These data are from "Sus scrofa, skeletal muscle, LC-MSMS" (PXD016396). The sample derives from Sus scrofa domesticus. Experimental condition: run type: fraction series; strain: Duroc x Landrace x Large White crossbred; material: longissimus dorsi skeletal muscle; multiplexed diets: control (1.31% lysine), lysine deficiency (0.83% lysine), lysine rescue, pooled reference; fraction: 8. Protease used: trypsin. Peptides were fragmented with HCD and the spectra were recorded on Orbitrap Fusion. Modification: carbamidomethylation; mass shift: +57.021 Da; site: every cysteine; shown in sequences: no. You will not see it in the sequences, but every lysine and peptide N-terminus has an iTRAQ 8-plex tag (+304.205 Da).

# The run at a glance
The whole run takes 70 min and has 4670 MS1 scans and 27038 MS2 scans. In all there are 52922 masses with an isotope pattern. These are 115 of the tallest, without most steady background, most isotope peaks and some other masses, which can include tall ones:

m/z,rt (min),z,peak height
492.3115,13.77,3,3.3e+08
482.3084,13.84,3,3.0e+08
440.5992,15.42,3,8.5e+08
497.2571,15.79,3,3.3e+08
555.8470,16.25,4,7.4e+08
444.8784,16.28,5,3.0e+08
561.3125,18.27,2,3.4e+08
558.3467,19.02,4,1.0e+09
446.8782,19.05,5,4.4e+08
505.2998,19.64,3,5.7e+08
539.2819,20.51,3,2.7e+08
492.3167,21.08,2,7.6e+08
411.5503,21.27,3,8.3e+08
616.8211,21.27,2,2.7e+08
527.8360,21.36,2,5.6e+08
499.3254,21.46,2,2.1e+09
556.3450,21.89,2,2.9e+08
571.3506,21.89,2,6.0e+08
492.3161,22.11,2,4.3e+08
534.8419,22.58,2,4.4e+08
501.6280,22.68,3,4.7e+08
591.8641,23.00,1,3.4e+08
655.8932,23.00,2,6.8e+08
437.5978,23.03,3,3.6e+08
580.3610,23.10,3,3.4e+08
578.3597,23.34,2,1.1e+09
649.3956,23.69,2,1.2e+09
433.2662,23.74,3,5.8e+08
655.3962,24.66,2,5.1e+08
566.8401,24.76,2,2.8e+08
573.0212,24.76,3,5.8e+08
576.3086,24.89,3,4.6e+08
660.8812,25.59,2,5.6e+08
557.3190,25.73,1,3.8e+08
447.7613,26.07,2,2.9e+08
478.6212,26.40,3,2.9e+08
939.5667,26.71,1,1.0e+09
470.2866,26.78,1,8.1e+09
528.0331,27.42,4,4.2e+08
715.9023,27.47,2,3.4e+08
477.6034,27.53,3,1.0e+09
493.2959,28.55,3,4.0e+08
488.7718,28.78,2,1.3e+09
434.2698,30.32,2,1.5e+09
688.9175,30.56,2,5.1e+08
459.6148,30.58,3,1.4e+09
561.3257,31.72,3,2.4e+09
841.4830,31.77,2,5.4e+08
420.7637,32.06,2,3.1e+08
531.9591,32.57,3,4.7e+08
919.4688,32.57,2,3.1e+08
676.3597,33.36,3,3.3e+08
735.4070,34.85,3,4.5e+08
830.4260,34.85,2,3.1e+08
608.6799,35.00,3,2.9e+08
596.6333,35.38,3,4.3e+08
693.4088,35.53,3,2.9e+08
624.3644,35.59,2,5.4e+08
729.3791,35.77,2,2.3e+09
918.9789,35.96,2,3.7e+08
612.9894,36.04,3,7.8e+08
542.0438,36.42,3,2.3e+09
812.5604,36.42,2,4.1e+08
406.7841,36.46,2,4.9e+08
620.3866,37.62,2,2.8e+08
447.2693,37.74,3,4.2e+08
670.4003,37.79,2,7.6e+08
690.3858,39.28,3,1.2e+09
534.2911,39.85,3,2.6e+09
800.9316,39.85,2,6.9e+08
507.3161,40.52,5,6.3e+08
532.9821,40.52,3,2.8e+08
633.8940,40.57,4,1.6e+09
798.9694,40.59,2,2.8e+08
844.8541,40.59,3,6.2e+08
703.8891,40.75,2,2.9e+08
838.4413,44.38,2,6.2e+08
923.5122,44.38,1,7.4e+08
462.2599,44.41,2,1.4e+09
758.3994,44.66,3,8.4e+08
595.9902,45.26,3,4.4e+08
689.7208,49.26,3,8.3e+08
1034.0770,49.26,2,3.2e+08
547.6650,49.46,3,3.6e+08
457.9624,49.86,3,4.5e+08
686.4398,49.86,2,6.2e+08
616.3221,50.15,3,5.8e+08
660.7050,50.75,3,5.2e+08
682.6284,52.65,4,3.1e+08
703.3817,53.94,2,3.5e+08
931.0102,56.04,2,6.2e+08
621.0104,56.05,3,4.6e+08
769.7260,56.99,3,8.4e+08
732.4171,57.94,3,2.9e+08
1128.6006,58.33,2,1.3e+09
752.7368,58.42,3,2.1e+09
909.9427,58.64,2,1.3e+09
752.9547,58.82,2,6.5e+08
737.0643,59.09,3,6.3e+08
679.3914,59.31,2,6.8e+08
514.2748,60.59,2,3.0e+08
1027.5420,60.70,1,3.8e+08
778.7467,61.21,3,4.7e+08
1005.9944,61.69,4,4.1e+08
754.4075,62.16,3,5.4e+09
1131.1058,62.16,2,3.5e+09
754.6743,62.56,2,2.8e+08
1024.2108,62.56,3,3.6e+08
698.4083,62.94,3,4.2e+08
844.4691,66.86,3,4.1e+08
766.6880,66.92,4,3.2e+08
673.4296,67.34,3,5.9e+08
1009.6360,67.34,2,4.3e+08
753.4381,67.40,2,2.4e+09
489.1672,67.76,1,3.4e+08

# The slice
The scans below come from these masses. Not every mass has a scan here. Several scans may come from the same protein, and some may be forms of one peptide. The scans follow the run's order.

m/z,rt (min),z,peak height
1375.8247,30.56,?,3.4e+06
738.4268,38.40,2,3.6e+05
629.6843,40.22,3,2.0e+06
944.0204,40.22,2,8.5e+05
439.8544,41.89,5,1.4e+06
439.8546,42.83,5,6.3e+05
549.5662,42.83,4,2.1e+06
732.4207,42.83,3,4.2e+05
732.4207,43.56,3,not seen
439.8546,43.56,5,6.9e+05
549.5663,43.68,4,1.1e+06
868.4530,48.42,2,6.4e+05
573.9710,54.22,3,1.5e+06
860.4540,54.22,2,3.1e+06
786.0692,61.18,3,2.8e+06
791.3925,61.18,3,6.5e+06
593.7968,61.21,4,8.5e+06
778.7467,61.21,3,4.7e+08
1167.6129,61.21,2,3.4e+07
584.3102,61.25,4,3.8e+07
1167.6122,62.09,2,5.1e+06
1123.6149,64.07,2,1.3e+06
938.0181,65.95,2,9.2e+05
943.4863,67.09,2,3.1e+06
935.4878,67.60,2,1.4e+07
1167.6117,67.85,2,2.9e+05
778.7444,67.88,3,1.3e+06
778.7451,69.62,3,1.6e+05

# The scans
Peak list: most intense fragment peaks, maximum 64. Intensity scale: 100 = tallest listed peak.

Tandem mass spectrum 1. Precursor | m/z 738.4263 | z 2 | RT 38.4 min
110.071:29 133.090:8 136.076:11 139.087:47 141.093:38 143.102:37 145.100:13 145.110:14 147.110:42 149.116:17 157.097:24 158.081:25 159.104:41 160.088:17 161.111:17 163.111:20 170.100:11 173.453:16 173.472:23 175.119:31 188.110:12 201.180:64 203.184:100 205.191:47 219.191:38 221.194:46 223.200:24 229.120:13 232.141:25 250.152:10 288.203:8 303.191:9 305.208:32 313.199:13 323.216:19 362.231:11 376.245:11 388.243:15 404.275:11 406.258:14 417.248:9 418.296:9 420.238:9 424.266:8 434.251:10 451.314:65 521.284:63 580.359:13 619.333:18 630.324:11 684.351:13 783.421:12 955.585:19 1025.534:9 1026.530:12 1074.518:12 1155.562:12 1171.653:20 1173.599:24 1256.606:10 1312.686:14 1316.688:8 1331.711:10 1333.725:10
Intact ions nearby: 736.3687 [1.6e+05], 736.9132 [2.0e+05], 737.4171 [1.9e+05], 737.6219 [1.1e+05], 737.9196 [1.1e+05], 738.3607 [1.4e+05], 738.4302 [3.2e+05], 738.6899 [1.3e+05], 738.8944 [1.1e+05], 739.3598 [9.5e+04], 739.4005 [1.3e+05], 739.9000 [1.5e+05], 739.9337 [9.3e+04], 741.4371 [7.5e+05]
Annotation: no assignments
Match: no peptide assigned

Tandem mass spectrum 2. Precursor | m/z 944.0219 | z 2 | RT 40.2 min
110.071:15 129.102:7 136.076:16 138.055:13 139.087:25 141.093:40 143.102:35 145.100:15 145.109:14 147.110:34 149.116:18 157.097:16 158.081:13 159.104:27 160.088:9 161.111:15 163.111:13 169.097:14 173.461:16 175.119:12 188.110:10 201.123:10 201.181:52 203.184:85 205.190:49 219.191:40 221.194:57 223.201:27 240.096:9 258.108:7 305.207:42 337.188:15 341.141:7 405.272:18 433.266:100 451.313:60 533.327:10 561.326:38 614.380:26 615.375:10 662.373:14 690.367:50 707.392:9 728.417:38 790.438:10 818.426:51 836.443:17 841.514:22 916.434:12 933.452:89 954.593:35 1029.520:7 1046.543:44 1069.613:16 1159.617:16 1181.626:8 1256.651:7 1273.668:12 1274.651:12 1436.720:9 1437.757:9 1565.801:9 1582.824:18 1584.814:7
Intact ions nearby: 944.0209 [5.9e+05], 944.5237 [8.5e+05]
Annotation: 451.31 = y(1), 614.38 = y(2), 728.42 = y(3), 841.51 = y(4), 954.59 = y(5), 1069.61 = y(6), 433.27 = b(1), 561.33 = b(2), 690.37 = b(3), 818.43 = b(4), 933.45 = b(5), 1046.54 = b(6), 1159.62 = b(7), 1273.67 = b(8), 1436.72 = b(9), 1437.76 = y(9)-17, 916.43 = b(5)-17, 1029.52 = b(6)-17, 1256.65 = b(8)-17, 405.27 = a(1), 533.33 = a(2), 662.37 = a(3), 240.10 = int(QE-18), 258.11 = int(QE), 136.08 = immonium Y
Match: QQEQN[Deamidated]IINYK
Estimated confidence: confident
Source protein: Alpha-actinin-3 isoform 1 (A0A480ST41)

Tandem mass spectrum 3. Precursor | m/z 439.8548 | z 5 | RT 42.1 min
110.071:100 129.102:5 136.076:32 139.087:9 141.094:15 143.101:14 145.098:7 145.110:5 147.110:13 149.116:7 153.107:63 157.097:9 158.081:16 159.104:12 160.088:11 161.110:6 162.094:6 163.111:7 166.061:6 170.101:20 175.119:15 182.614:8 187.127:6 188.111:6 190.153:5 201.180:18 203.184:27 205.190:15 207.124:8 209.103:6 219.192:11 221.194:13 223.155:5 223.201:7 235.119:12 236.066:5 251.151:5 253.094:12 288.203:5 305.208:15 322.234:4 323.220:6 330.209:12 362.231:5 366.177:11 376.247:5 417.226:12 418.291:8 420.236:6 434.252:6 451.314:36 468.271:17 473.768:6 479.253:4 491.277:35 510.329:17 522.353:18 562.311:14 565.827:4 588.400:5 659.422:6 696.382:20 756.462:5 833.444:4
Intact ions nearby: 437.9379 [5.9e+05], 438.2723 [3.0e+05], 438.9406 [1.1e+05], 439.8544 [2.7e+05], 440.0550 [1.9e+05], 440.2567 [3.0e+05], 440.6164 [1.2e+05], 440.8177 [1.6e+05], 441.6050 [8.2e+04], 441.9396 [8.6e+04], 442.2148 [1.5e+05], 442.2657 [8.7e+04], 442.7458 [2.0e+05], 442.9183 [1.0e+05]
Annotation: 451.31 = y(1), 522.35 = y(2), 659.42 = y(3), 330.21 = y(3)^2, 756.46 = y(4), 468.27 = b(1), 696.38 = b(3), 833.44 = b(4), 417.23 = b(4)^2, 473.77 = b(5)^2, 565.83 = b(7)^2, 366.18 = int(LDH), 110.07 = immonium H, 136.08 = immonium Y
Match: YLDHLLAHTAPHAK
Estimated confidence: confident
Source protein: Phosphorylase b kinase regulatory subunit (PHKA1, F1RPM0)

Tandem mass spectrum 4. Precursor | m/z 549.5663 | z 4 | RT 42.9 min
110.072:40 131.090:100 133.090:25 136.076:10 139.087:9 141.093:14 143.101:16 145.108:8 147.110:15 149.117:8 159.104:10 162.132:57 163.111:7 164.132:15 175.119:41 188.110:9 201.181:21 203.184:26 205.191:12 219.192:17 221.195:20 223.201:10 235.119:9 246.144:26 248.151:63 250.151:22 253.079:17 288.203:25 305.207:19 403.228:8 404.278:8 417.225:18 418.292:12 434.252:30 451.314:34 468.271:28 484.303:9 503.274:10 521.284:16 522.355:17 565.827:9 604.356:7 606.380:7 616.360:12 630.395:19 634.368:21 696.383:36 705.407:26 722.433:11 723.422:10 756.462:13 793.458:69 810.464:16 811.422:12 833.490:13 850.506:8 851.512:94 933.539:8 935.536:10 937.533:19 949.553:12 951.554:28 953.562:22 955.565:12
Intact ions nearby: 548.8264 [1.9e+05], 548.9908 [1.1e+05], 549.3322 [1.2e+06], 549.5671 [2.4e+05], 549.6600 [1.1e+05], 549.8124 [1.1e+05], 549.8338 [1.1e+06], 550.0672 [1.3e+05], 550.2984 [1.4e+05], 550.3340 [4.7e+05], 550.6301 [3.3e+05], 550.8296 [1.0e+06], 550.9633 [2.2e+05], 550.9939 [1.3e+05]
The same neutral mass as scan 3, in a different charge state. Recurring here: that scan's b(1), b(3), b(4)^2, b(7)^2, y(1), y(2) and y(4).
Annotation: 451.31 = y(1), 522.36 = y(2), 756.46 = y(4), 468.27 = b(1), 696.38 = b(3), 417.23 = b(4)^2, 565.83 = b(7)^2, 810.46 = y(5)-17, 616.36 = y(9)-18^2, 110.07 = immonium H, 136.08 = immonium Y
Match: YLDHLLAHTAPHAK
Estimated confidence: confident
Source protein: Phosphorylase b kinase regulatory subunit (PHKA1, F1RPM0)

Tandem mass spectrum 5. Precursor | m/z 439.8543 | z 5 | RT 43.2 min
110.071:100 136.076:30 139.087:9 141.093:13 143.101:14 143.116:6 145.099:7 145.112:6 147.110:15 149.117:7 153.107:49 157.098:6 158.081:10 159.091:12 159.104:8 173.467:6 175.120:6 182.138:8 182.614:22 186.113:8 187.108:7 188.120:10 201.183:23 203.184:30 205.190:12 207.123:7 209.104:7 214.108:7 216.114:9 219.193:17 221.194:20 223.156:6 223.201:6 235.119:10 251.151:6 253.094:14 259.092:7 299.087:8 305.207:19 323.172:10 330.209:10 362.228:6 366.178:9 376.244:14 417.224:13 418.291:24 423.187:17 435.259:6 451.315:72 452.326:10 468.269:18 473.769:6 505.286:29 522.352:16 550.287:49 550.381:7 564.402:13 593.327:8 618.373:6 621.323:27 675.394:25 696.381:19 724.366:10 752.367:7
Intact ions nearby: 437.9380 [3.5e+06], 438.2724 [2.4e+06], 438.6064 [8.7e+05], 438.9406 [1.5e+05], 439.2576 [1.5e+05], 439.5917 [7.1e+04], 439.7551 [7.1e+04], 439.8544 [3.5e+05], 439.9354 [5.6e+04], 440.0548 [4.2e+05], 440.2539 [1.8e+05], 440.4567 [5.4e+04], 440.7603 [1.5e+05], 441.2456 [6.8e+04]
The same neutral mass as scan 4, in a different charge state and at about the same time. Recurring here: that scan's b(1), b(3), b(4)^2, y(1) and y(2).
Annotation: 451.32 = y(1), 522.35 = y(2), 330.21 = y(3)^2, 468.27 = b(1), 696.38 = b(3), 417.22 = b(4)^2, 473.77 = b(5)^2, 110.07 = immonium H, 136.08 = immonium Y
Match: YLDHLLAHTAPHAK
Estimated confidence: confident
Source protein: Phosphorylase b kinase regulatory subunit (PHKA1, F1RPM0)

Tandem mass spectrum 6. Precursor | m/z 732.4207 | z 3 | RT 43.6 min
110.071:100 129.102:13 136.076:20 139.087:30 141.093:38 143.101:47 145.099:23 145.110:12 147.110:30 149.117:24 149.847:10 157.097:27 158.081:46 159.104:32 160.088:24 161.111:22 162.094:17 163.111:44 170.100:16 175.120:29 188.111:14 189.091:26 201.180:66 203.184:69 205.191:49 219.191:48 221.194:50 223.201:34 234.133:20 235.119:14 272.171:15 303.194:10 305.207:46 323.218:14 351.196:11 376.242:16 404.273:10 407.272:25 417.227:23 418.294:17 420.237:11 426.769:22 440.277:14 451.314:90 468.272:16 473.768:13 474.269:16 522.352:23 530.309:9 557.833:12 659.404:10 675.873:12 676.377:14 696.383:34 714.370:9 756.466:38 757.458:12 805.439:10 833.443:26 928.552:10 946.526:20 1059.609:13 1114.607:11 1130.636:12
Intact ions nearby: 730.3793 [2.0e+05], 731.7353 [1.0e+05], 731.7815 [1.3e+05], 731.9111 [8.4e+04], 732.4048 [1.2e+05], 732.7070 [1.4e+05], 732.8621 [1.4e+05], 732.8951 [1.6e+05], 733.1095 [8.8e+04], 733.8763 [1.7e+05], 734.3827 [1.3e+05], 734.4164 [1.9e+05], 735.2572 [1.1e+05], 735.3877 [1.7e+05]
The same neutral mass as scan 3, in a different charge state. Recurring here: scan 3's b(1), b(3), b(4), b(4)^2, b(5)^2, y(1), y(2) and y(4).
Annotation: 451.31 = y(1), 522.35 = y(2), 659.40 = y(3), 756.47 = y(4), 928.55 = y(6), 468.27 = b(1), 696.38 = b(3), 833.44 = b(4), 417.23 = b(4)^2, 946.53 = b(5), 473.77 = b(5)^2, 1059.61 = b(6), 530.31 = b(6)^2, 1130.64 = b(7), 675.87 = b(9)-18^2, 440.28 = a(1), 110.07 = immonium H, 136.08 = immonium Y, 474.27 = b(5)^2 13C, 676.38 = b(9)-18^2 13C
Match: YLDHLLAHTAPHAK
Estimated confidence: confident
Source protein: Phosphorylase b kinase regulatory subunit (PHKA1, F1RPM0)

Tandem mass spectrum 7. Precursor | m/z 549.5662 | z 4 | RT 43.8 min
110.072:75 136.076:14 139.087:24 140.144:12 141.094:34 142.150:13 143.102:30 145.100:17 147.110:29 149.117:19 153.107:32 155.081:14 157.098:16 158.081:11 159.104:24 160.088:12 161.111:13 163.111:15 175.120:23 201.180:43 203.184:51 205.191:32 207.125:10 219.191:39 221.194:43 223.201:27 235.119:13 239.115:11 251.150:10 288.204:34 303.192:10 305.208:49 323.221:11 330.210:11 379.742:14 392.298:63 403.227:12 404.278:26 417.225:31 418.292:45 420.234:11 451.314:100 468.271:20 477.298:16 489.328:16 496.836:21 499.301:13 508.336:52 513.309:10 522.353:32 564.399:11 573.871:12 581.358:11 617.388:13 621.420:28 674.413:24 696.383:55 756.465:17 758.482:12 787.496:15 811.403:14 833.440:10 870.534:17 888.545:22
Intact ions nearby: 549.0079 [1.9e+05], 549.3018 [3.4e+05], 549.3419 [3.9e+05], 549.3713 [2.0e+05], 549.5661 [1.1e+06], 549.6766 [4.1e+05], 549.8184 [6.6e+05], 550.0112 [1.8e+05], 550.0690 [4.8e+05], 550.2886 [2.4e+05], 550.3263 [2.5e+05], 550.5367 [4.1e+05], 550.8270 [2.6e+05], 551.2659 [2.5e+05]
Same precursor as scan 4. Recurring here: scan 4's b(1), b(3), b(4)^2, y(1), y(2) and y(4).
Annotation: 451.31 = y(1), 522.35 = y(2), 330.21 = y(3)^2, 756.47 = y(4), 468.27 = b(1), 581.36 = b(2), 696.38 = b(3), 833.44 = b(4), 417.23 = b(4)^2, 110.07 = immonium H, 136.08 = immonium Y
Match: YLDHLLAHTAPHAK
Estimated confidence: confident
Source protein: Phosphorylase b kinase regulatory subunit (PHKA1, F1RPM0)
Another precursor seems to contribute: LAQGLTHLGK/3 at m/z 549.34, with 489.33 = b(2), 508.34 = y(2), 617.39 = b(3), 621.42 = y(3), 674.41 = b(4), 758.48 = y(4), 787.50 = b(5), 888.55 = b(6)

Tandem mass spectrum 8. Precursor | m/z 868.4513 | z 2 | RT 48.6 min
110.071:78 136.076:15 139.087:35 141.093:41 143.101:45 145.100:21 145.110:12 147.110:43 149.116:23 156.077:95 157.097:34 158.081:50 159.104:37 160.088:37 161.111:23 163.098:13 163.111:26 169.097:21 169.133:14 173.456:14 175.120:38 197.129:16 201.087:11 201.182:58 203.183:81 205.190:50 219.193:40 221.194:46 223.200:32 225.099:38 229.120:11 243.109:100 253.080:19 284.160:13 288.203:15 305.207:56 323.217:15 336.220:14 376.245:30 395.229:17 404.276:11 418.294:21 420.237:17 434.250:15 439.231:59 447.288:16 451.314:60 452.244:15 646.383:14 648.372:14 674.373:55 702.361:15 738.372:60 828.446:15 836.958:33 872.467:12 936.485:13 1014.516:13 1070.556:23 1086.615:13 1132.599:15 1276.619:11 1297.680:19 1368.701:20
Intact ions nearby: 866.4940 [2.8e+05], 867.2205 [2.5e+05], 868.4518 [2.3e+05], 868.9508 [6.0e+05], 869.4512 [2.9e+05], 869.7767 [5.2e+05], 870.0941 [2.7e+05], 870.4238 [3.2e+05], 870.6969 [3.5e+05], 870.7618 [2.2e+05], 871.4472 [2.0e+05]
Annotation: 156.08 = y(1), 243.11 = y(2), 439.23 = y(4), 452.24 = b(1), 738.37 = b(4), 936.49 = b(6), 1297.68 = b(9), 225.10 = y(2)-18, 1086.62 = b(8)-64, 1132.60 = b(8)-18, 284.16 = int(PVS), 110.07 = immonium H
Match: M[Oxidation]TGQPTITFPVSH
Estimated confidence: confident
Source protein: Phosphorylase b kinase regulatory subunit (PHKA1, F1RPM0)

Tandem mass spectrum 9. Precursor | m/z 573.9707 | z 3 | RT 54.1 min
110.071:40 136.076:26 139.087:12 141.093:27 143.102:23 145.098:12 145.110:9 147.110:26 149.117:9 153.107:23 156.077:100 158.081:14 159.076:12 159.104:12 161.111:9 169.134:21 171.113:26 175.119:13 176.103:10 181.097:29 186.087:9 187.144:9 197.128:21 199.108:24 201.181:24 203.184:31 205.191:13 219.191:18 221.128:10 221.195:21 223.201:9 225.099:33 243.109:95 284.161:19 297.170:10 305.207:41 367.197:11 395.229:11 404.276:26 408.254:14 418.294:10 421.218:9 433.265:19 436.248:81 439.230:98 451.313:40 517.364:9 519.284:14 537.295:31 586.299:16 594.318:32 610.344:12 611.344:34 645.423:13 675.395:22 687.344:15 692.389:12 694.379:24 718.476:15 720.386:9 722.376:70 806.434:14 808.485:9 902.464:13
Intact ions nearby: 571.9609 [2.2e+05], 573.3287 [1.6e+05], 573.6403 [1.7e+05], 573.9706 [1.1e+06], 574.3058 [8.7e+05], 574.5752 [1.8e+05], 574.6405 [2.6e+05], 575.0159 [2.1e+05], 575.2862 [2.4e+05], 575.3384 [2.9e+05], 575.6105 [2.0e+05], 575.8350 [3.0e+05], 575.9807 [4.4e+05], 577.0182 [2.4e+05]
Against scan 8, the neutral mass is about 16.00 Da lighter. The peaks in common include scan 8's y(1), y(2) and y(4). Moved by the same mass: that scan's b(1) to 436.25, b(4) to 722.38.
Annotation: 156.08 = y(1), 243.11 = y(2), 439.23 = y(4), 586.30 = y(5), 687.34 = y(6), 436.25 = b(1), 537.30 = b(2), 594.32 = b(3), 722.38 = b(4), 225.10 = y(2)-18, 421.22 = y(4)-18, 519.28 = b(2)-18, 902.46 = b(6)-18, 408.25 = a(1), 694.38 = a(4), 159.08 = int(TG), 169.13 = int(PV-28), 171.11 = int(PT-28), 181.10 = int(PT-18), 186.09 = int(GQ), 197.13 = int(PV), 199.11 = int(PT), 284.16 = int(PVS), 110.07 = immonium H
Match: MTGQPTITFPVSH
Estimated confidence: confident
Source protein: Phosphorylase b kinase regulatory subunit (PHKA1, F1RPM0)

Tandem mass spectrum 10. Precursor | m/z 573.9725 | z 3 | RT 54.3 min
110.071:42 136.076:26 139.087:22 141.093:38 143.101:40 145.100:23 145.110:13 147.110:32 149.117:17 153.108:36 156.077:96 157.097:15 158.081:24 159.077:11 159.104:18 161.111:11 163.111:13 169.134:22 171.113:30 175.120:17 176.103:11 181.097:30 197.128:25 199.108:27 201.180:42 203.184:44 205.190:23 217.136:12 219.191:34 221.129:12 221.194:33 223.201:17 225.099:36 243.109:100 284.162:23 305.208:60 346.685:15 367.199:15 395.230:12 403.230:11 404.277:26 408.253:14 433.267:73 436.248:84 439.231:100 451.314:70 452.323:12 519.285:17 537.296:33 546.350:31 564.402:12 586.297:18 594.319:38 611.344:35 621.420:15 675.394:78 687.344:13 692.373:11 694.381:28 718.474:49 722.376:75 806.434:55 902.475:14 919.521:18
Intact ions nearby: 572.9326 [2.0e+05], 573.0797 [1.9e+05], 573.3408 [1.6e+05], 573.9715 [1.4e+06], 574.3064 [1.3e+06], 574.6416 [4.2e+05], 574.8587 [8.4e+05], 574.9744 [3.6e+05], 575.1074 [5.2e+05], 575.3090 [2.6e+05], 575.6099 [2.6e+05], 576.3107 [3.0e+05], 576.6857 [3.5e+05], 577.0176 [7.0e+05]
The same precursor as scan 9 and at about the same time. Recurring here: scan 9's b(2), b(3), b(4), y(1), y(2), y(4), y(5) and y(6).
Annotation: 156.08 = y(1), 243.11 = y(2), 439.23 = y(4), 586.30 = y(5), 687.34 = y(6), 436.25 = b(1), 537.30 = b(2), 594.32 = b(3), 722.38 = b(4), 225.10 = y(2)-18, 519.29 = b(2)-18, 902.48 = b(6)-18, 408.25 = a(1), 694.38 = a(4), 284.16 = int(PVS), 110.07 = immonium H
Match: MTGQPTITFPVSH
Estimated confidence: confident
Source protein: Phosphorylase b kinase regulatory subunit (PHKA1, F1RPM0)

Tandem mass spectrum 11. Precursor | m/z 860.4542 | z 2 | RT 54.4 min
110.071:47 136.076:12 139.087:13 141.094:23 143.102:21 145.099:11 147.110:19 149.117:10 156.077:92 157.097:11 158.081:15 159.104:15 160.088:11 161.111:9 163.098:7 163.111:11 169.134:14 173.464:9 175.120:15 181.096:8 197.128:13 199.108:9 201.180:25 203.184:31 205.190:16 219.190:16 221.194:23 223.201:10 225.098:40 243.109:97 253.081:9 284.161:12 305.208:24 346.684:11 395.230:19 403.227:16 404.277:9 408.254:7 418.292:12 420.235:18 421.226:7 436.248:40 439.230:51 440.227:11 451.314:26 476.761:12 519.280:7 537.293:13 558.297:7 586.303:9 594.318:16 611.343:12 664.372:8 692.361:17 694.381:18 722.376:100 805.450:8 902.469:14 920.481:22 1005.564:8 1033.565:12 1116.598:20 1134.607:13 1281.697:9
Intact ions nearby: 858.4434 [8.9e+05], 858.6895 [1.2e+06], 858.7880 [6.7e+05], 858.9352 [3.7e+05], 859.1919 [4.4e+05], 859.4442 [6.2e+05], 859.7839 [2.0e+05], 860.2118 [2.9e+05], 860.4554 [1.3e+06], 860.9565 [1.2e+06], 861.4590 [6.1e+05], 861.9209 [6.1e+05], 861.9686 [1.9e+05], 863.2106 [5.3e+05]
The same neutral mass as scan 10, at another charge and at about the same time. Recurring here: scan 10's b(1), b(2), b(3), b(4), y(1), y(2), y(4) and y(5).
Annotation: 156.08 = y(1), 243.11 = y(2), 439.23 = y(4), 586.30 = y(5), 436.25 = b(1), 537.29 = b(2), 594.32 = b(3), 722.38 = b(4), 920.48 = b(6), 1033.57 = b(7), 1134.61 = b(8), 1281.70 = b(9), 225.10 = y(2)-18, 421.23 = y(4)-18, 902.47 = b(6)-18, 1116.60 = b(8)-18, 408.25 = a(1), 694.38 = a(4), 1005.56 = a(7), 169.13 = int(PV-28), 181.10 = int(PT-18), 197.13 = int(PV), 199.11 = int(PT), 284.16 = int(PVS), 110.07 = immonium H
Match: MTGQPTITFPVSH
Estimated confidence: confident
Source protein: Phosphorylase b kinase regulatory subunit (PHKA1, F1RPM0)

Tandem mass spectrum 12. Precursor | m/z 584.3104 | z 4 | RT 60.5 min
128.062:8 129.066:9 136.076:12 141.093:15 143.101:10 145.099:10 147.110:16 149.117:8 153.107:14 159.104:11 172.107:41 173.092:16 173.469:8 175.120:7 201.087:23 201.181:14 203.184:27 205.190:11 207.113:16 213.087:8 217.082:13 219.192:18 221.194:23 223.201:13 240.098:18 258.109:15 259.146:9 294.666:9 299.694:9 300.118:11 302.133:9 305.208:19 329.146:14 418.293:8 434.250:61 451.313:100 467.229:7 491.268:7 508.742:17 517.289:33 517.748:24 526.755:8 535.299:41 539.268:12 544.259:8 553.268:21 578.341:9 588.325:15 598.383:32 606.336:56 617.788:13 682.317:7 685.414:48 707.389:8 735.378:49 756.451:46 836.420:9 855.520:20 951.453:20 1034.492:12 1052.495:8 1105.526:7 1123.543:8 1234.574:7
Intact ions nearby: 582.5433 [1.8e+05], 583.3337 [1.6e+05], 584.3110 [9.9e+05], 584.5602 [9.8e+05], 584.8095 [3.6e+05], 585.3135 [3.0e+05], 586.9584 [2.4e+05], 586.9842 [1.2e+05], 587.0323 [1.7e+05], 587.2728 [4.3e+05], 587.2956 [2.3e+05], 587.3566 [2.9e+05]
Annotation: 451.31 = y(1), 598.38 = y(2), 299.69 = y(2)^2, 685.41 = y(3), 756.45 = y(4), 855.52 = y(5), 434.25 = b(1), 535.30 = b(2), 606.34 = b(3), 735.38 = b(4), 836.42 = b(5), 951.45 = b(6), 1052.50 = b(7), 1123.54 = b(8), 517.29 = b(2)-18, 588.33 = b(3)-18, 1034.49 = b(7)-18, 1105.53 = b(8)-18, 1234.57 = b(9)-18, 578.34 = a(3), 173.09 = int(TA), 201.09 = int(AE), 217.08 = int(TD), 240.10 = int(EQ-18), 258.11 = int(EQ), 302.13 = int(TAE), 329.15 = int(AEQ)
Match: ETAETDTAEQVVASFK
Estimated confidence: confident
Source protein: Alpha-actinin-3 isoform 1 (A0A480ST41)

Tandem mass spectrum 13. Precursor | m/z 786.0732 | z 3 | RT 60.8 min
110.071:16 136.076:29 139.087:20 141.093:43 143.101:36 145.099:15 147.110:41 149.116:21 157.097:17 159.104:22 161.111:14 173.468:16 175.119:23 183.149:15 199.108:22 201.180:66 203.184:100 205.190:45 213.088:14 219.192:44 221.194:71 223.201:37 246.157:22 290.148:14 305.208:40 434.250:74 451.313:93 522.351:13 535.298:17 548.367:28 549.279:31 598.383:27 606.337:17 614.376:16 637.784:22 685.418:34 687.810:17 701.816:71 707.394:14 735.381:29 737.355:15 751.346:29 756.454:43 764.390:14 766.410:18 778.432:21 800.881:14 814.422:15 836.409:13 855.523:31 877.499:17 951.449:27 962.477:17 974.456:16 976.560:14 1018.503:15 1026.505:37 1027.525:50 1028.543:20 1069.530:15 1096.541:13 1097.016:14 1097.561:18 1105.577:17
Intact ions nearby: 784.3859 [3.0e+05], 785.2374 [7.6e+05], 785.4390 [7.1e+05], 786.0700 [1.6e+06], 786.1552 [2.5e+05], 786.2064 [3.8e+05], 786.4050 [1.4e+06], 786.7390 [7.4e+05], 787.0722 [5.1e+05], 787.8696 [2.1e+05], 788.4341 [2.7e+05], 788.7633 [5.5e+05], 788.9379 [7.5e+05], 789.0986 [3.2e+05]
Relative to scan 12, the neutral mass is about 21.99 Da heavier. Shared peaks include that scan's b(3), b(4), b(6), y(1), y(2), y(3), y(4) and y(5).
Annotation: 451.31 = y(1), 598.38 = y(2), 685.42 = y(3), 756.45 = y(4), 855.52 = y(5), 434.25 = b(1), 535.30 = b(2), 606.34 = b(3), 735.38 = b(4), 951.45 = b(6)
Match: ETAETDTAEQVVASFK with a sodium ion in place of a proton (+21.982 Da) (unlocalised)
Estimated confidence: fairly confident
Source protein: Alpha-actinin-3 isoform 1 (A0A480ST41)

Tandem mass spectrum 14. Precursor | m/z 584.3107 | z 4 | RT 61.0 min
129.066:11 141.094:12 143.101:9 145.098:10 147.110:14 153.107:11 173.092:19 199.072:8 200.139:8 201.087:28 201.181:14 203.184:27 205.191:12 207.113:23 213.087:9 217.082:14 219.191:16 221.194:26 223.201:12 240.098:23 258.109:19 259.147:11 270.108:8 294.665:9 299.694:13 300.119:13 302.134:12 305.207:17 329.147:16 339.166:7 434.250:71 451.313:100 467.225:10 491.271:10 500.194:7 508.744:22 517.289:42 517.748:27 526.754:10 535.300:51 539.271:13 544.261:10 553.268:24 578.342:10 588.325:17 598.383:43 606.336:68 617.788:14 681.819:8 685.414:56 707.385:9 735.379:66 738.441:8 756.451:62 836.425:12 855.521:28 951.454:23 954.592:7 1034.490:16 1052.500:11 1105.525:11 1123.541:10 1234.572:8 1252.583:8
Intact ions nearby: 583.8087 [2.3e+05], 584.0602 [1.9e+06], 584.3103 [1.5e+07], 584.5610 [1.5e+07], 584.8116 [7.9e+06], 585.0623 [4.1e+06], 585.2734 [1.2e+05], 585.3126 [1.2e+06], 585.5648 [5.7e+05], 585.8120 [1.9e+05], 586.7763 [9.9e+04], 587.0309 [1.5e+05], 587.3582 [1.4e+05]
The same precursor as scan 12 and at about the same time. The peaks in common include that scan's b(7), b(8), y(1), y(2), y(2)^2, y(3), y(4) and y(5).
Annotation: 451.31 = y(1), 598.38 = y(2), 299.69 = y(2)^2, 685.41 = y(3), 756.45 = y(4), 855.52 = y(5), 954.59 = y(6), 434.25 = b(1), 535.30 = b(2), 606.34 = b(3), 735.38 = b(4), 836.43 = b(5), 951.45 = b(6), 1052.50 = b(7), 1123.54 = b(8), 1252.58 = b(9), 738.44 = y(4)-18, 517.29 = b(2)-18, 588.33 = b(3)-18, 1034.49 = b(7)-18, 1105.53 = b(8)-18, 1234.57 = b(9)-18, 578.34 = a(3), 707.39 = a(4), 145.10 = int(TA-28), 173.09 = int(TA), 199.07 = int(TD-18), 201.09 = int(AE), 217.08 = int(TD), 240.10 = int(EQ-18), 258.11 = int(EQ), 302.13 = int(TAE), 329.15 = int(AEQ)
Match: ETAETDTAEQVVASFK
Estimated confidence: confident
Source protein: Alpha-actinin-3 isoform 1 (A0A480ST41)

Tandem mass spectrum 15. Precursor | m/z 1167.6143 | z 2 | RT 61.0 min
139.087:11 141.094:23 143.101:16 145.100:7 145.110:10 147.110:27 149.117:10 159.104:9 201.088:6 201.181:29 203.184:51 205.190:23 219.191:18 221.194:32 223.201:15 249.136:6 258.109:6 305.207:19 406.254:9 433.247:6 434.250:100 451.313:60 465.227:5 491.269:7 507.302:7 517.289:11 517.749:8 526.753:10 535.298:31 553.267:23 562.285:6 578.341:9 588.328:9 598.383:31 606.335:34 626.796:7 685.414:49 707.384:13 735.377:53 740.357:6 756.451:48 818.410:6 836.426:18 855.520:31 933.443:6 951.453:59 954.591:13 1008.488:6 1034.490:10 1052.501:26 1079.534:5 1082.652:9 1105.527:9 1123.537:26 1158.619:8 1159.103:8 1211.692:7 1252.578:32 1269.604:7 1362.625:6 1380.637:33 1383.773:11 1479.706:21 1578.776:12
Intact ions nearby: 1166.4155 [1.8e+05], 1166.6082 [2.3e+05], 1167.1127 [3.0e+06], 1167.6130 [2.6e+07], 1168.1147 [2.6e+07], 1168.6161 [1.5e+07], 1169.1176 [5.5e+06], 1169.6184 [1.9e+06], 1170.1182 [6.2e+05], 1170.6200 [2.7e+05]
Same neutral mass as scan 14, at another charge and at about the same time. Shared peaks include that scan's b(8), b(9), y(1), y(2), y(3), y(4), y(5) and y(6).
Annotation: 451.31 = y(1), 598.38 = y(2), 685.41 = y(3), 756.45 = y(4), 855.52 = y(5), 954.59 = y(6), 1082.65 = y(7), 1211.69 = y(8), 1383.77 = y(10), 434.25 = b(1), 535.30 = b(2), 606.34 = b(3), 735.38 = b(4), 836.43 = b(5), 951.45 = b(6), 1052.50 = b(7), 1123.54 = b(8), 1252.58 = b(9), 1380.64 = b(10), 1479.71 = b(11), 1578.78 = b(12), 517.29 = b(2)-18, 588.33 = b(3)-18, 818.41 = b(5)-18, 933.44 = b(6)-18, 1034.49 = b(7)-18, 1105.53 = b(8)-18, 1362.63 = b(10)-18, 406.25 = a(1), 507.30 = a(2), 578.34 = a(3), 707.38 = a(4), 1158.62 = precursor-18^2, 1159.10 = precursor-17^2, 201.09 = int(AE), 258.11 = int(EQ)
Match: ETAETDTAEQVVASFK
Estimated confidence: confident
Source protein: Alpha-actinin-3 isoform 1 (A0A480ST41)

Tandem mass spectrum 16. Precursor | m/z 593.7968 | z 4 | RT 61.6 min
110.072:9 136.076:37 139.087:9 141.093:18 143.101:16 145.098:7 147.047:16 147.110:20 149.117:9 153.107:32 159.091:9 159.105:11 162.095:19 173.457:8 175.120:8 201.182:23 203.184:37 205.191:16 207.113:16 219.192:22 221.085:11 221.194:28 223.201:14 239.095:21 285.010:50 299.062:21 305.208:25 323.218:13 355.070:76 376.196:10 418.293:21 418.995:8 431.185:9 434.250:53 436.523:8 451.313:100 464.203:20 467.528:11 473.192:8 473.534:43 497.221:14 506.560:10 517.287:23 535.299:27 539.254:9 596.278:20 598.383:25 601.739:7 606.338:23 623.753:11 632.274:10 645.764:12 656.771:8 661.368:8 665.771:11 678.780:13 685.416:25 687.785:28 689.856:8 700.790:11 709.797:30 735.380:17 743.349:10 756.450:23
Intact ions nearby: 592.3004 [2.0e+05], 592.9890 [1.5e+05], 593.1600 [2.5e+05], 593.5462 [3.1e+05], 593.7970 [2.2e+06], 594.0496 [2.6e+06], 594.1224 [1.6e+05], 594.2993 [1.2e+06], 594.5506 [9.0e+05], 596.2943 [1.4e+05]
Against scan 15, the neutral mass is about 37.94 Da heavier. Recurring here: that scan's b(1), b(2), b(3), b(4), y(1), y(2), y(3) and y(4).
Annotation: 451.31 = y(1), 598.38 = y(2), 685.42 = y(3), 756.45 = y(4), 434.25 = b(1), 535.30 = b(2), 606.34 = b(3), 735.38 = b(4), 517.29 = b(2)-18
Match: ETAETDTAEQVVASFK, carrying a calcium ion in place of two protons (+37.947 Da) at an undetermined site
Estimated confidence: fairly confident
Source protein: Alpha-actinin-3 isoform 1 (A0A480ST41)

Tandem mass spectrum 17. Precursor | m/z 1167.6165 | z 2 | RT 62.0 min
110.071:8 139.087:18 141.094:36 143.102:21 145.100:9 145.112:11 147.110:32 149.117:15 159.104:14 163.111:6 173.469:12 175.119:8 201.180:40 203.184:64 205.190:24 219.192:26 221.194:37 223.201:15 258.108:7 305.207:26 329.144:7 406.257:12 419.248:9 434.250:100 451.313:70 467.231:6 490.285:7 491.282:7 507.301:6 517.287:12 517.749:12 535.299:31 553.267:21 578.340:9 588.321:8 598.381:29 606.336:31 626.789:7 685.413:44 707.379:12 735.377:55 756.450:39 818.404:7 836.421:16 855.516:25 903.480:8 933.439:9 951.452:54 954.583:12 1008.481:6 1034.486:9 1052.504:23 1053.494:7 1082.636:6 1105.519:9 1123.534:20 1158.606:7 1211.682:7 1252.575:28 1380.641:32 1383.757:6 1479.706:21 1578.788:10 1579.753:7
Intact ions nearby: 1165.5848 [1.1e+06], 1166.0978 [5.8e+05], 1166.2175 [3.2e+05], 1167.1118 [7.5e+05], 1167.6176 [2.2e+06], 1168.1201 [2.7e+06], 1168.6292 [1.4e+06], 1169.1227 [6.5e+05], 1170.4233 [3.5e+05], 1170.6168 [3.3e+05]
The same precursor as scan 15. The peaks in common include that scan's y(2), y(3), y(4), y(5), y(6), y(7), y(8) and y(10).
Annotation: 451.31 = y(1), 598.38 = y(2), 685.41 = y(3), 756.45 = y(4), 855.52 = y(5), 954.58 = y(6), 1082.64 = y(7), 1211.68 = y(8), 1383.76 = y(10), 434.25 = b(1), 535.30 = b(2), 606.34 = b(3), 735.38 = b(4), 836.42 = b(5), 951.45 = b(6), 1052.50 = b(7), 1123.53 = b(8), 1252.58 = b(9), 1380.64 = b(10), 1479.71 = b(11), 1578.79 = b(12), 517.29 = b(2)-18, 588.32 = b(3)-18, 818.40 = b(5)-18, 933.44 = b(6)-18, 1034.49 = b(7)-18, 1105.52 = b(8)-18, 406.26 = a(1), 507.30 = a(2), 578.34 = a(3), 707.38 = a(4), 1158.61 = precursor-18^2, 258.11 = int(EQ), 329.14 = int(AEQ)
Match: ETAETDTAEQVVASFK
Estimated confidence: confident
Source protein: Alpha-actinin-3 isoform 1 (A0A480ST41)

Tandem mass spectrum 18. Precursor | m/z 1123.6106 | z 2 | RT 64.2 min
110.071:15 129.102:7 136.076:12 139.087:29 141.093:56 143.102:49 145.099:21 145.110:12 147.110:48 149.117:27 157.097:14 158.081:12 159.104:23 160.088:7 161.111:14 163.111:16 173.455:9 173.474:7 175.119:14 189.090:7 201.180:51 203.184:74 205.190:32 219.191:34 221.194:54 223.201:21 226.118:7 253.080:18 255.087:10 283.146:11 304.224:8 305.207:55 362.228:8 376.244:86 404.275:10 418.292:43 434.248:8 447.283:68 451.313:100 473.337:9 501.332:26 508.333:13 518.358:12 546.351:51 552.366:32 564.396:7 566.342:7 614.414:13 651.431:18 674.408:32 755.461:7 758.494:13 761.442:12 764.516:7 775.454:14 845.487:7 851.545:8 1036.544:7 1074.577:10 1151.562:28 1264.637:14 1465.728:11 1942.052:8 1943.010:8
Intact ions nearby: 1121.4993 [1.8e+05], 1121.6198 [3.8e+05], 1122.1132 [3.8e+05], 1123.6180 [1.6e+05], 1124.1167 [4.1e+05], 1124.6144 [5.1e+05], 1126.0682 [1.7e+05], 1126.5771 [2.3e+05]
Annotation: 451.31 = y(1), 552.37 = y(2), 651.43 = y(3), 764.52 = y(4), 851.55 = y(5), 376.24 = b(1), 447.28 = b(2), 546.35 = b(3), 674.41 = b(4), 775.45 = b(5), 1036.54 = b(7), 1151.56 = b(8), 1264.64 = b(9), 518.36 = a(3)
Match: AAVQTTCDLMSLVTK
Estimated confidence: confident
Source protein: Phosphorylase b kinase regulatory subunit (PHKA1, F1RPM0)

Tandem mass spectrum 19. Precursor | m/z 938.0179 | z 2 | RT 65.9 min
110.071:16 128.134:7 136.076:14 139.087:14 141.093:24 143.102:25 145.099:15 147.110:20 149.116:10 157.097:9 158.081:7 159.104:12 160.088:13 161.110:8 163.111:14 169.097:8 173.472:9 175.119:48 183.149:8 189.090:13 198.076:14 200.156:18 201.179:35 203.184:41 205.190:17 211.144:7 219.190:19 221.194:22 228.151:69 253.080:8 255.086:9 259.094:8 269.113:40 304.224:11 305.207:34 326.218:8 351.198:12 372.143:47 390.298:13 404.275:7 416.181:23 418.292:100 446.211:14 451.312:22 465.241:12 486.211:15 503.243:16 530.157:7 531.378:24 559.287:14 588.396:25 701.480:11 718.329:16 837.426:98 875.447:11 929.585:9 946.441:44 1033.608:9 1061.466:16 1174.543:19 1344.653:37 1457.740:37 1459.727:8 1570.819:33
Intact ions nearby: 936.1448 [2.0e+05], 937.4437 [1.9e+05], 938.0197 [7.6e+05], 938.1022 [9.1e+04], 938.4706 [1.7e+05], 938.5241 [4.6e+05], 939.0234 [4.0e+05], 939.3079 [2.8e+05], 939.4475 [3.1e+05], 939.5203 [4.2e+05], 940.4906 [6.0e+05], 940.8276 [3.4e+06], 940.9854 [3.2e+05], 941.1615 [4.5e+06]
Annotation: 175.12 = y(1), 503.24 = y(4), 718.33 = y(6), 946.44 = y(8), 1061.47 = y(9), 1174.54 = y(10), 1344.65 = y(12), 1457.74 = y(13), 418.29 = b(1), 531.38 = b(2), 588.40 = b(3), 701.48 = b(4), 929.59 = b(6), 486.21 = y(4)-17, 390.30 = a(1)
Match: LLGILDVENTPCAR
Estimated confidence: confident
Source protein: Cytochrome c oxidase assembly protein COX20, mitochondrial (A0A8D1LWB1)

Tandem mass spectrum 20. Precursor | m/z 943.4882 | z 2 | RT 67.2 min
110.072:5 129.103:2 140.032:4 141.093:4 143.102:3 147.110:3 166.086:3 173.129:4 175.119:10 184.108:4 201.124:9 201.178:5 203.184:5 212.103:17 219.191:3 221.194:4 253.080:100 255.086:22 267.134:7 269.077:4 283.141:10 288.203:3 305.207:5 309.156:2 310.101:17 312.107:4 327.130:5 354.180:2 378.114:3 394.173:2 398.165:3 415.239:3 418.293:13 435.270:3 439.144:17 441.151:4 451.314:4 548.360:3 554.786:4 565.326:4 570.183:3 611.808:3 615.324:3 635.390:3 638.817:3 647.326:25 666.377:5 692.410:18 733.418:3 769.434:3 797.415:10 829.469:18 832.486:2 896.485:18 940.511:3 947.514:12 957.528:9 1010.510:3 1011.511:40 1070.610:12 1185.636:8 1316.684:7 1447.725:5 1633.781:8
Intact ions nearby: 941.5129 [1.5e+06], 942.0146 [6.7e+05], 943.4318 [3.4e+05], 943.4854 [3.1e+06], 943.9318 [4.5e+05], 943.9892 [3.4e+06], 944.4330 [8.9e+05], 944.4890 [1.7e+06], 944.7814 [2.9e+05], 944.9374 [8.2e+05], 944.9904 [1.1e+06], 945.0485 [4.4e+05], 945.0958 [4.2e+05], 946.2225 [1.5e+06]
Annotation: 166.09 = y(1), 267.13 = y(2), 418.29 = b(1), 565.33 = b(2), 666.38 = b(3), 797.42 = b(4), 896.49 = b(5), 1011.51 = b(6), 733.42 = b(4)-64, 832.49 = b(5)-64, 947.51 = b(6)-64
Match: IM[Oxidation]TMVDPNAAGVVTF
Estimated confidence: confident
Source protein: Alpha-actinin-3 isoform 1 (A0A480ST41)

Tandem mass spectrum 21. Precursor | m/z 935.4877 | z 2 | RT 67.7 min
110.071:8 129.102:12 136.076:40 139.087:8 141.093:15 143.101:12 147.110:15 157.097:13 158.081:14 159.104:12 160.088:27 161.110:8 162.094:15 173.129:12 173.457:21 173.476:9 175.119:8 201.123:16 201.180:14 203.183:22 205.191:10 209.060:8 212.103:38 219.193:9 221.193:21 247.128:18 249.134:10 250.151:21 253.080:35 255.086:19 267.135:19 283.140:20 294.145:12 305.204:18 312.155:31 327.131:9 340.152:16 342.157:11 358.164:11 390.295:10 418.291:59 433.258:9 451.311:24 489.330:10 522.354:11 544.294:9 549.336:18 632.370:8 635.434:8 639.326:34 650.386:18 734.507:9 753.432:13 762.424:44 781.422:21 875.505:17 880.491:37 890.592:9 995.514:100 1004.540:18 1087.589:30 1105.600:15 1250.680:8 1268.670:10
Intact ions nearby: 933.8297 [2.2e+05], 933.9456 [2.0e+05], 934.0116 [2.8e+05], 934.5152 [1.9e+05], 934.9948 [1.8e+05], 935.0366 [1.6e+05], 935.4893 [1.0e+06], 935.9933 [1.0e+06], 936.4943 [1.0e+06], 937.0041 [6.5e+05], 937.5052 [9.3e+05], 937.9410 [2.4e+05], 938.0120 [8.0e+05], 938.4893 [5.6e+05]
Against scan 20, the neutral mass is about 16.00 Da lighter. Recurring here: that scan's b(1) and y(2). Moved by the same mass: scan 20's b(2) to 549.34, b(3) to 650.39, b(4) to 781.42, b(5) to 880.49, b(6) to 995.51.
Annotation: 267.14 = y(2), 418.29 = b(1), 549.34 = b(2), 650.39 = b(3), 781.42 = b(4), 880.49 = b(5), 995.51 = b(6), 632.37 = b(3)-18, 390.30 = a(1), 753.43 = a(4), 283.14 = int(PNA), 312.16 = int(VDP), 327.13 = int(DPN)
Match: IMTMVDPNAAGVVTF
Estimated confidence: confident
Source protein: Alpha-actinin-3 isoform 1 (A0A480ST41)

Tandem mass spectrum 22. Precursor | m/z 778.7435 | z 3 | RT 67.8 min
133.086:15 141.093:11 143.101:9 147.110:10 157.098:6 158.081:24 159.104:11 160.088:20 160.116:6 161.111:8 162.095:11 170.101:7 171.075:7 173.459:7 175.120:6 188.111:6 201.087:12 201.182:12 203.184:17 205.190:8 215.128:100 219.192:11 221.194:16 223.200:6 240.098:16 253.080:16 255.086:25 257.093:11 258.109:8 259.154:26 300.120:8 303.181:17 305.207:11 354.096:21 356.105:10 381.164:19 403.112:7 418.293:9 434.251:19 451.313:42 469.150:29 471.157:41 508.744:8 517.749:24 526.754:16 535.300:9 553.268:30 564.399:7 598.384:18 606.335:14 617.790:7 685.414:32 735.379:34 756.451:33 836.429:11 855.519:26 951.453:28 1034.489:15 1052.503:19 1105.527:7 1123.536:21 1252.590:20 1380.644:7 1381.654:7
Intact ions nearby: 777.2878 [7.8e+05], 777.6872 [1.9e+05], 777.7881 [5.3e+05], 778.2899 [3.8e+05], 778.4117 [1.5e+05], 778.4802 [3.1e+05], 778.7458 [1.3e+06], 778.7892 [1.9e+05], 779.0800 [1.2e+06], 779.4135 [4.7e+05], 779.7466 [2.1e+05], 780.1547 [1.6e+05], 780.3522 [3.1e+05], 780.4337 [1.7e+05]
The same neutral mass as scan 12, at another charge, but 7 min later. The peaks in common include scan 12's b(6), b(7), b(8), y(1), y(2), y(3), y(4) and y(5).
Annotation: 451.31 = y(1), 598.38 = y(2), 685.41 = y(3), 756.45 = y(4), 855.52 = y(5), 434.25 = b(1), 535.30 = b(2), 606.34 = b(3), 735.38 = b(4), 836.43 = b(5), 951.45 = b(6), 1052.50 = b(7), 1123.54 = b(8), 1380.64 = b(10), 1034.49 = b(7)-18, 1105.53 = b(8)-18, 1381.65 = b(10) 13C
Match: ETAETDTAEQVVASFK
Estimated confidence: confident
Source protein: Alpha-actinin-3 isoform 1 (A0A480ST41)

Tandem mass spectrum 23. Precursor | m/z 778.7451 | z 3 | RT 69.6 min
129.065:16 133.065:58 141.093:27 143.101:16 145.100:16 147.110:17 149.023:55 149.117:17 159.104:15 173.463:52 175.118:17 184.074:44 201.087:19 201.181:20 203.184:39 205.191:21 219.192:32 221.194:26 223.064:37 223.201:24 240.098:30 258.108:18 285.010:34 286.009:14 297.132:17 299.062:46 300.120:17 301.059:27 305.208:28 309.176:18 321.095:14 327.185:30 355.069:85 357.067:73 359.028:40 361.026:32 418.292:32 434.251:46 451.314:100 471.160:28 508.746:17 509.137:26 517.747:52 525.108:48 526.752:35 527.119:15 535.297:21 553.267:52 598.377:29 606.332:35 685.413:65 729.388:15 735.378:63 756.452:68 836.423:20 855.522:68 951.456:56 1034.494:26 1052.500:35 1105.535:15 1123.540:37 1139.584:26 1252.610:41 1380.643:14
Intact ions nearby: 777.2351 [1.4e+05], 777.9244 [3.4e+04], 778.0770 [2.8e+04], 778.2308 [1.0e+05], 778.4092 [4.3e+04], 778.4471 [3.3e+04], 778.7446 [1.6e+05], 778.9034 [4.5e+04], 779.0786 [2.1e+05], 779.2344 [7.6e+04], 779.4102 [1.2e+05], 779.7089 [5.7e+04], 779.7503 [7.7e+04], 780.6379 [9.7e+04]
The same neutral mass as scan 14, in a different charge state, but 9 min later. Recurring here: scan 14's b(6), b(7), b(8), y(1), y(2), y(3), y(4) and y(5).
Annotation: 451.31 = y(1), 598.38 = y(2), 685.41 = y(3), 756.45 = y(4), 855.52 = y(5), 434.25 = b(1), 535.30 = b(2), 606.33 = b(3), 735.38 = b(4), 836.42 = b(5), 951.46 = b(6), 1052.50 = b(7), 1123.54 = b(8), 1380.64 = b(10), 1034.49 = b(7)-18, 1105.54 = b(8)-18, 305.21 = cleaved tag
Match: ETAETDTAEQVVASFK
Estimated confidence: confident
Source protein: Alpha-actinin-3 isoform 1 (A0A480ST41)

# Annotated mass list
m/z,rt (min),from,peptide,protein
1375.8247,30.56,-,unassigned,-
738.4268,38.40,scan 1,unassigned,-
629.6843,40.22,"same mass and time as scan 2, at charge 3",QQEQN[Deamidated]IINYK,Alpha-actinin-3 isoform 1 (A0A480ST41)
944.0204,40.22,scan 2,QQEQN[Deamidated]IINYK,Alpha-actinin-3 isoform 1 (A0A480ST41)
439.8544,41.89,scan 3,YLDHLLAHTAPHAK,PHKA1
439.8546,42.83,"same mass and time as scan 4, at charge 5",YLDHLLAHTAPHAK,PHKA1
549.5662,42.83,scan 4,YLDHLLAHTAPHAK,PHKA1
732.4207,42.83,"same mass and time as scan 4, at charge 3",YLDHLLAHTAPHAK,PHKA1
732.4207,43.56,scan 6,YLDHLLAHTAPHAK,PHKA1
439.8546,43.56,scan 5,YLDHLLAHTAPHAK,PHKA1
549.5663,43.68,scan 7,YLDHLLAHTAPHAK,PHKA1
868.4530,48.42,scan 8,M[Oxidation]TGQPTITFPVSH,PHKA1
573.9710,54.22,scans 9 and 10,MTGQPTITFPVSH,PHKA1
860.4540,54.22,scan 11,MTGQPTITFPVSH,PHKA1
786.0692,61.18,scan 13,"ETAETDTAEQVVASFK plus a sodium ion in place of a proton (+21.982 Da), site not determined",Alpha-actinin-3 isoform 1 (A0A480ST41)
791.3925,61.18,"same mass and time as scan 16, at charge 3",ETAETDTAEQVVASFK with a calcium ion in place of two protons (+37.947 Da); the site is not settled,Alpha-actinin-3 isoform 1 (A0A480ST41)
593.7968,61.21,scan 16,"ETAETDTAEQVVASFK, carrying a calcium ion in place of two protons (+37.947 Da) at an undetermined site",Alpha-actinin-3 isoform 1 (A0A480ST41)
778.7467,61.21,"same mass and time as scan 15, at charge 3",ETAETDTAEQVVASFK,Alpha-actinin-3 isoform 1 (A0A480ST41)
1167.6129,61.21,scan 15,ETAETDTAEQVVASFK,Alpha-actinin-3 isoform 1 (A0A480ST41)
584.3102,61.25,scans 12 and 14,ETAETDTAEQVVASFK,Alpha-actinin-3 isoform 1 (A0A480ST41)
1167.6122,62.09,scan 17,ETAETDTAEQVVASFK,Alpha-actinin-3 isoform 1 (A0A480ST41)
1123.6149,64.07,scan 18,AAVQTTCDLMSLVTK,PHKA1
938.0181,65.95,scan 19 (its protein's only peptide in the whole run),LLGILDVENTPCAR,"Cytochrome c oxidase assembly protein COX20, mitochondrial (A0A8D1LWB1) (rests on one peptide)"
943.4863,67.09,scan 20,IM[Oxidation]TMVDPNAAGVVTF,Alpha-actinin-3 isoform 1 (A0A480ST41)
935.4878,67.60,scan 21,IMTMVDPNAAGVVTF,Alpha-actinin-3 isoform 1 (A0A480ST41)
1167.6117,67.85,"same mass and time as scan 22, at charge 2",ETAETDTAEQVVASFK,Alpha-actinin-3 isoform 1 (A0A480ST41)
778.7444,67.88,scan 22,ETAETDTAEQVVASFK,Alpha-actinin-3 isoform 1 (A0A480ST41)
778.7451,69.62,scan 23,ETAETDTAEQVVASFK,Alpha-actinin-3 isoform 1 (A0A480ST41)

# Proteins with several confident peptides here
- Scans 2, 12, 13, 14, 15, 16, 17, 20, 21, 22 and 23: 3 peptides of Alpha-actinin-3 isoform 1 (A0A480ST41). These scans cover residues 688-697, 805-819 and 829-844 of its 904 residues.
- Scans 3, 4, 5, 6, 7, 8, 9, 10, 11 and 18: 3 peptides of Phosphorylase b kinase regulatory subunit (PHKA1, F1RPM0). These scans cover residues 556-568, 663-676 and 691-705 of its 1227 residues.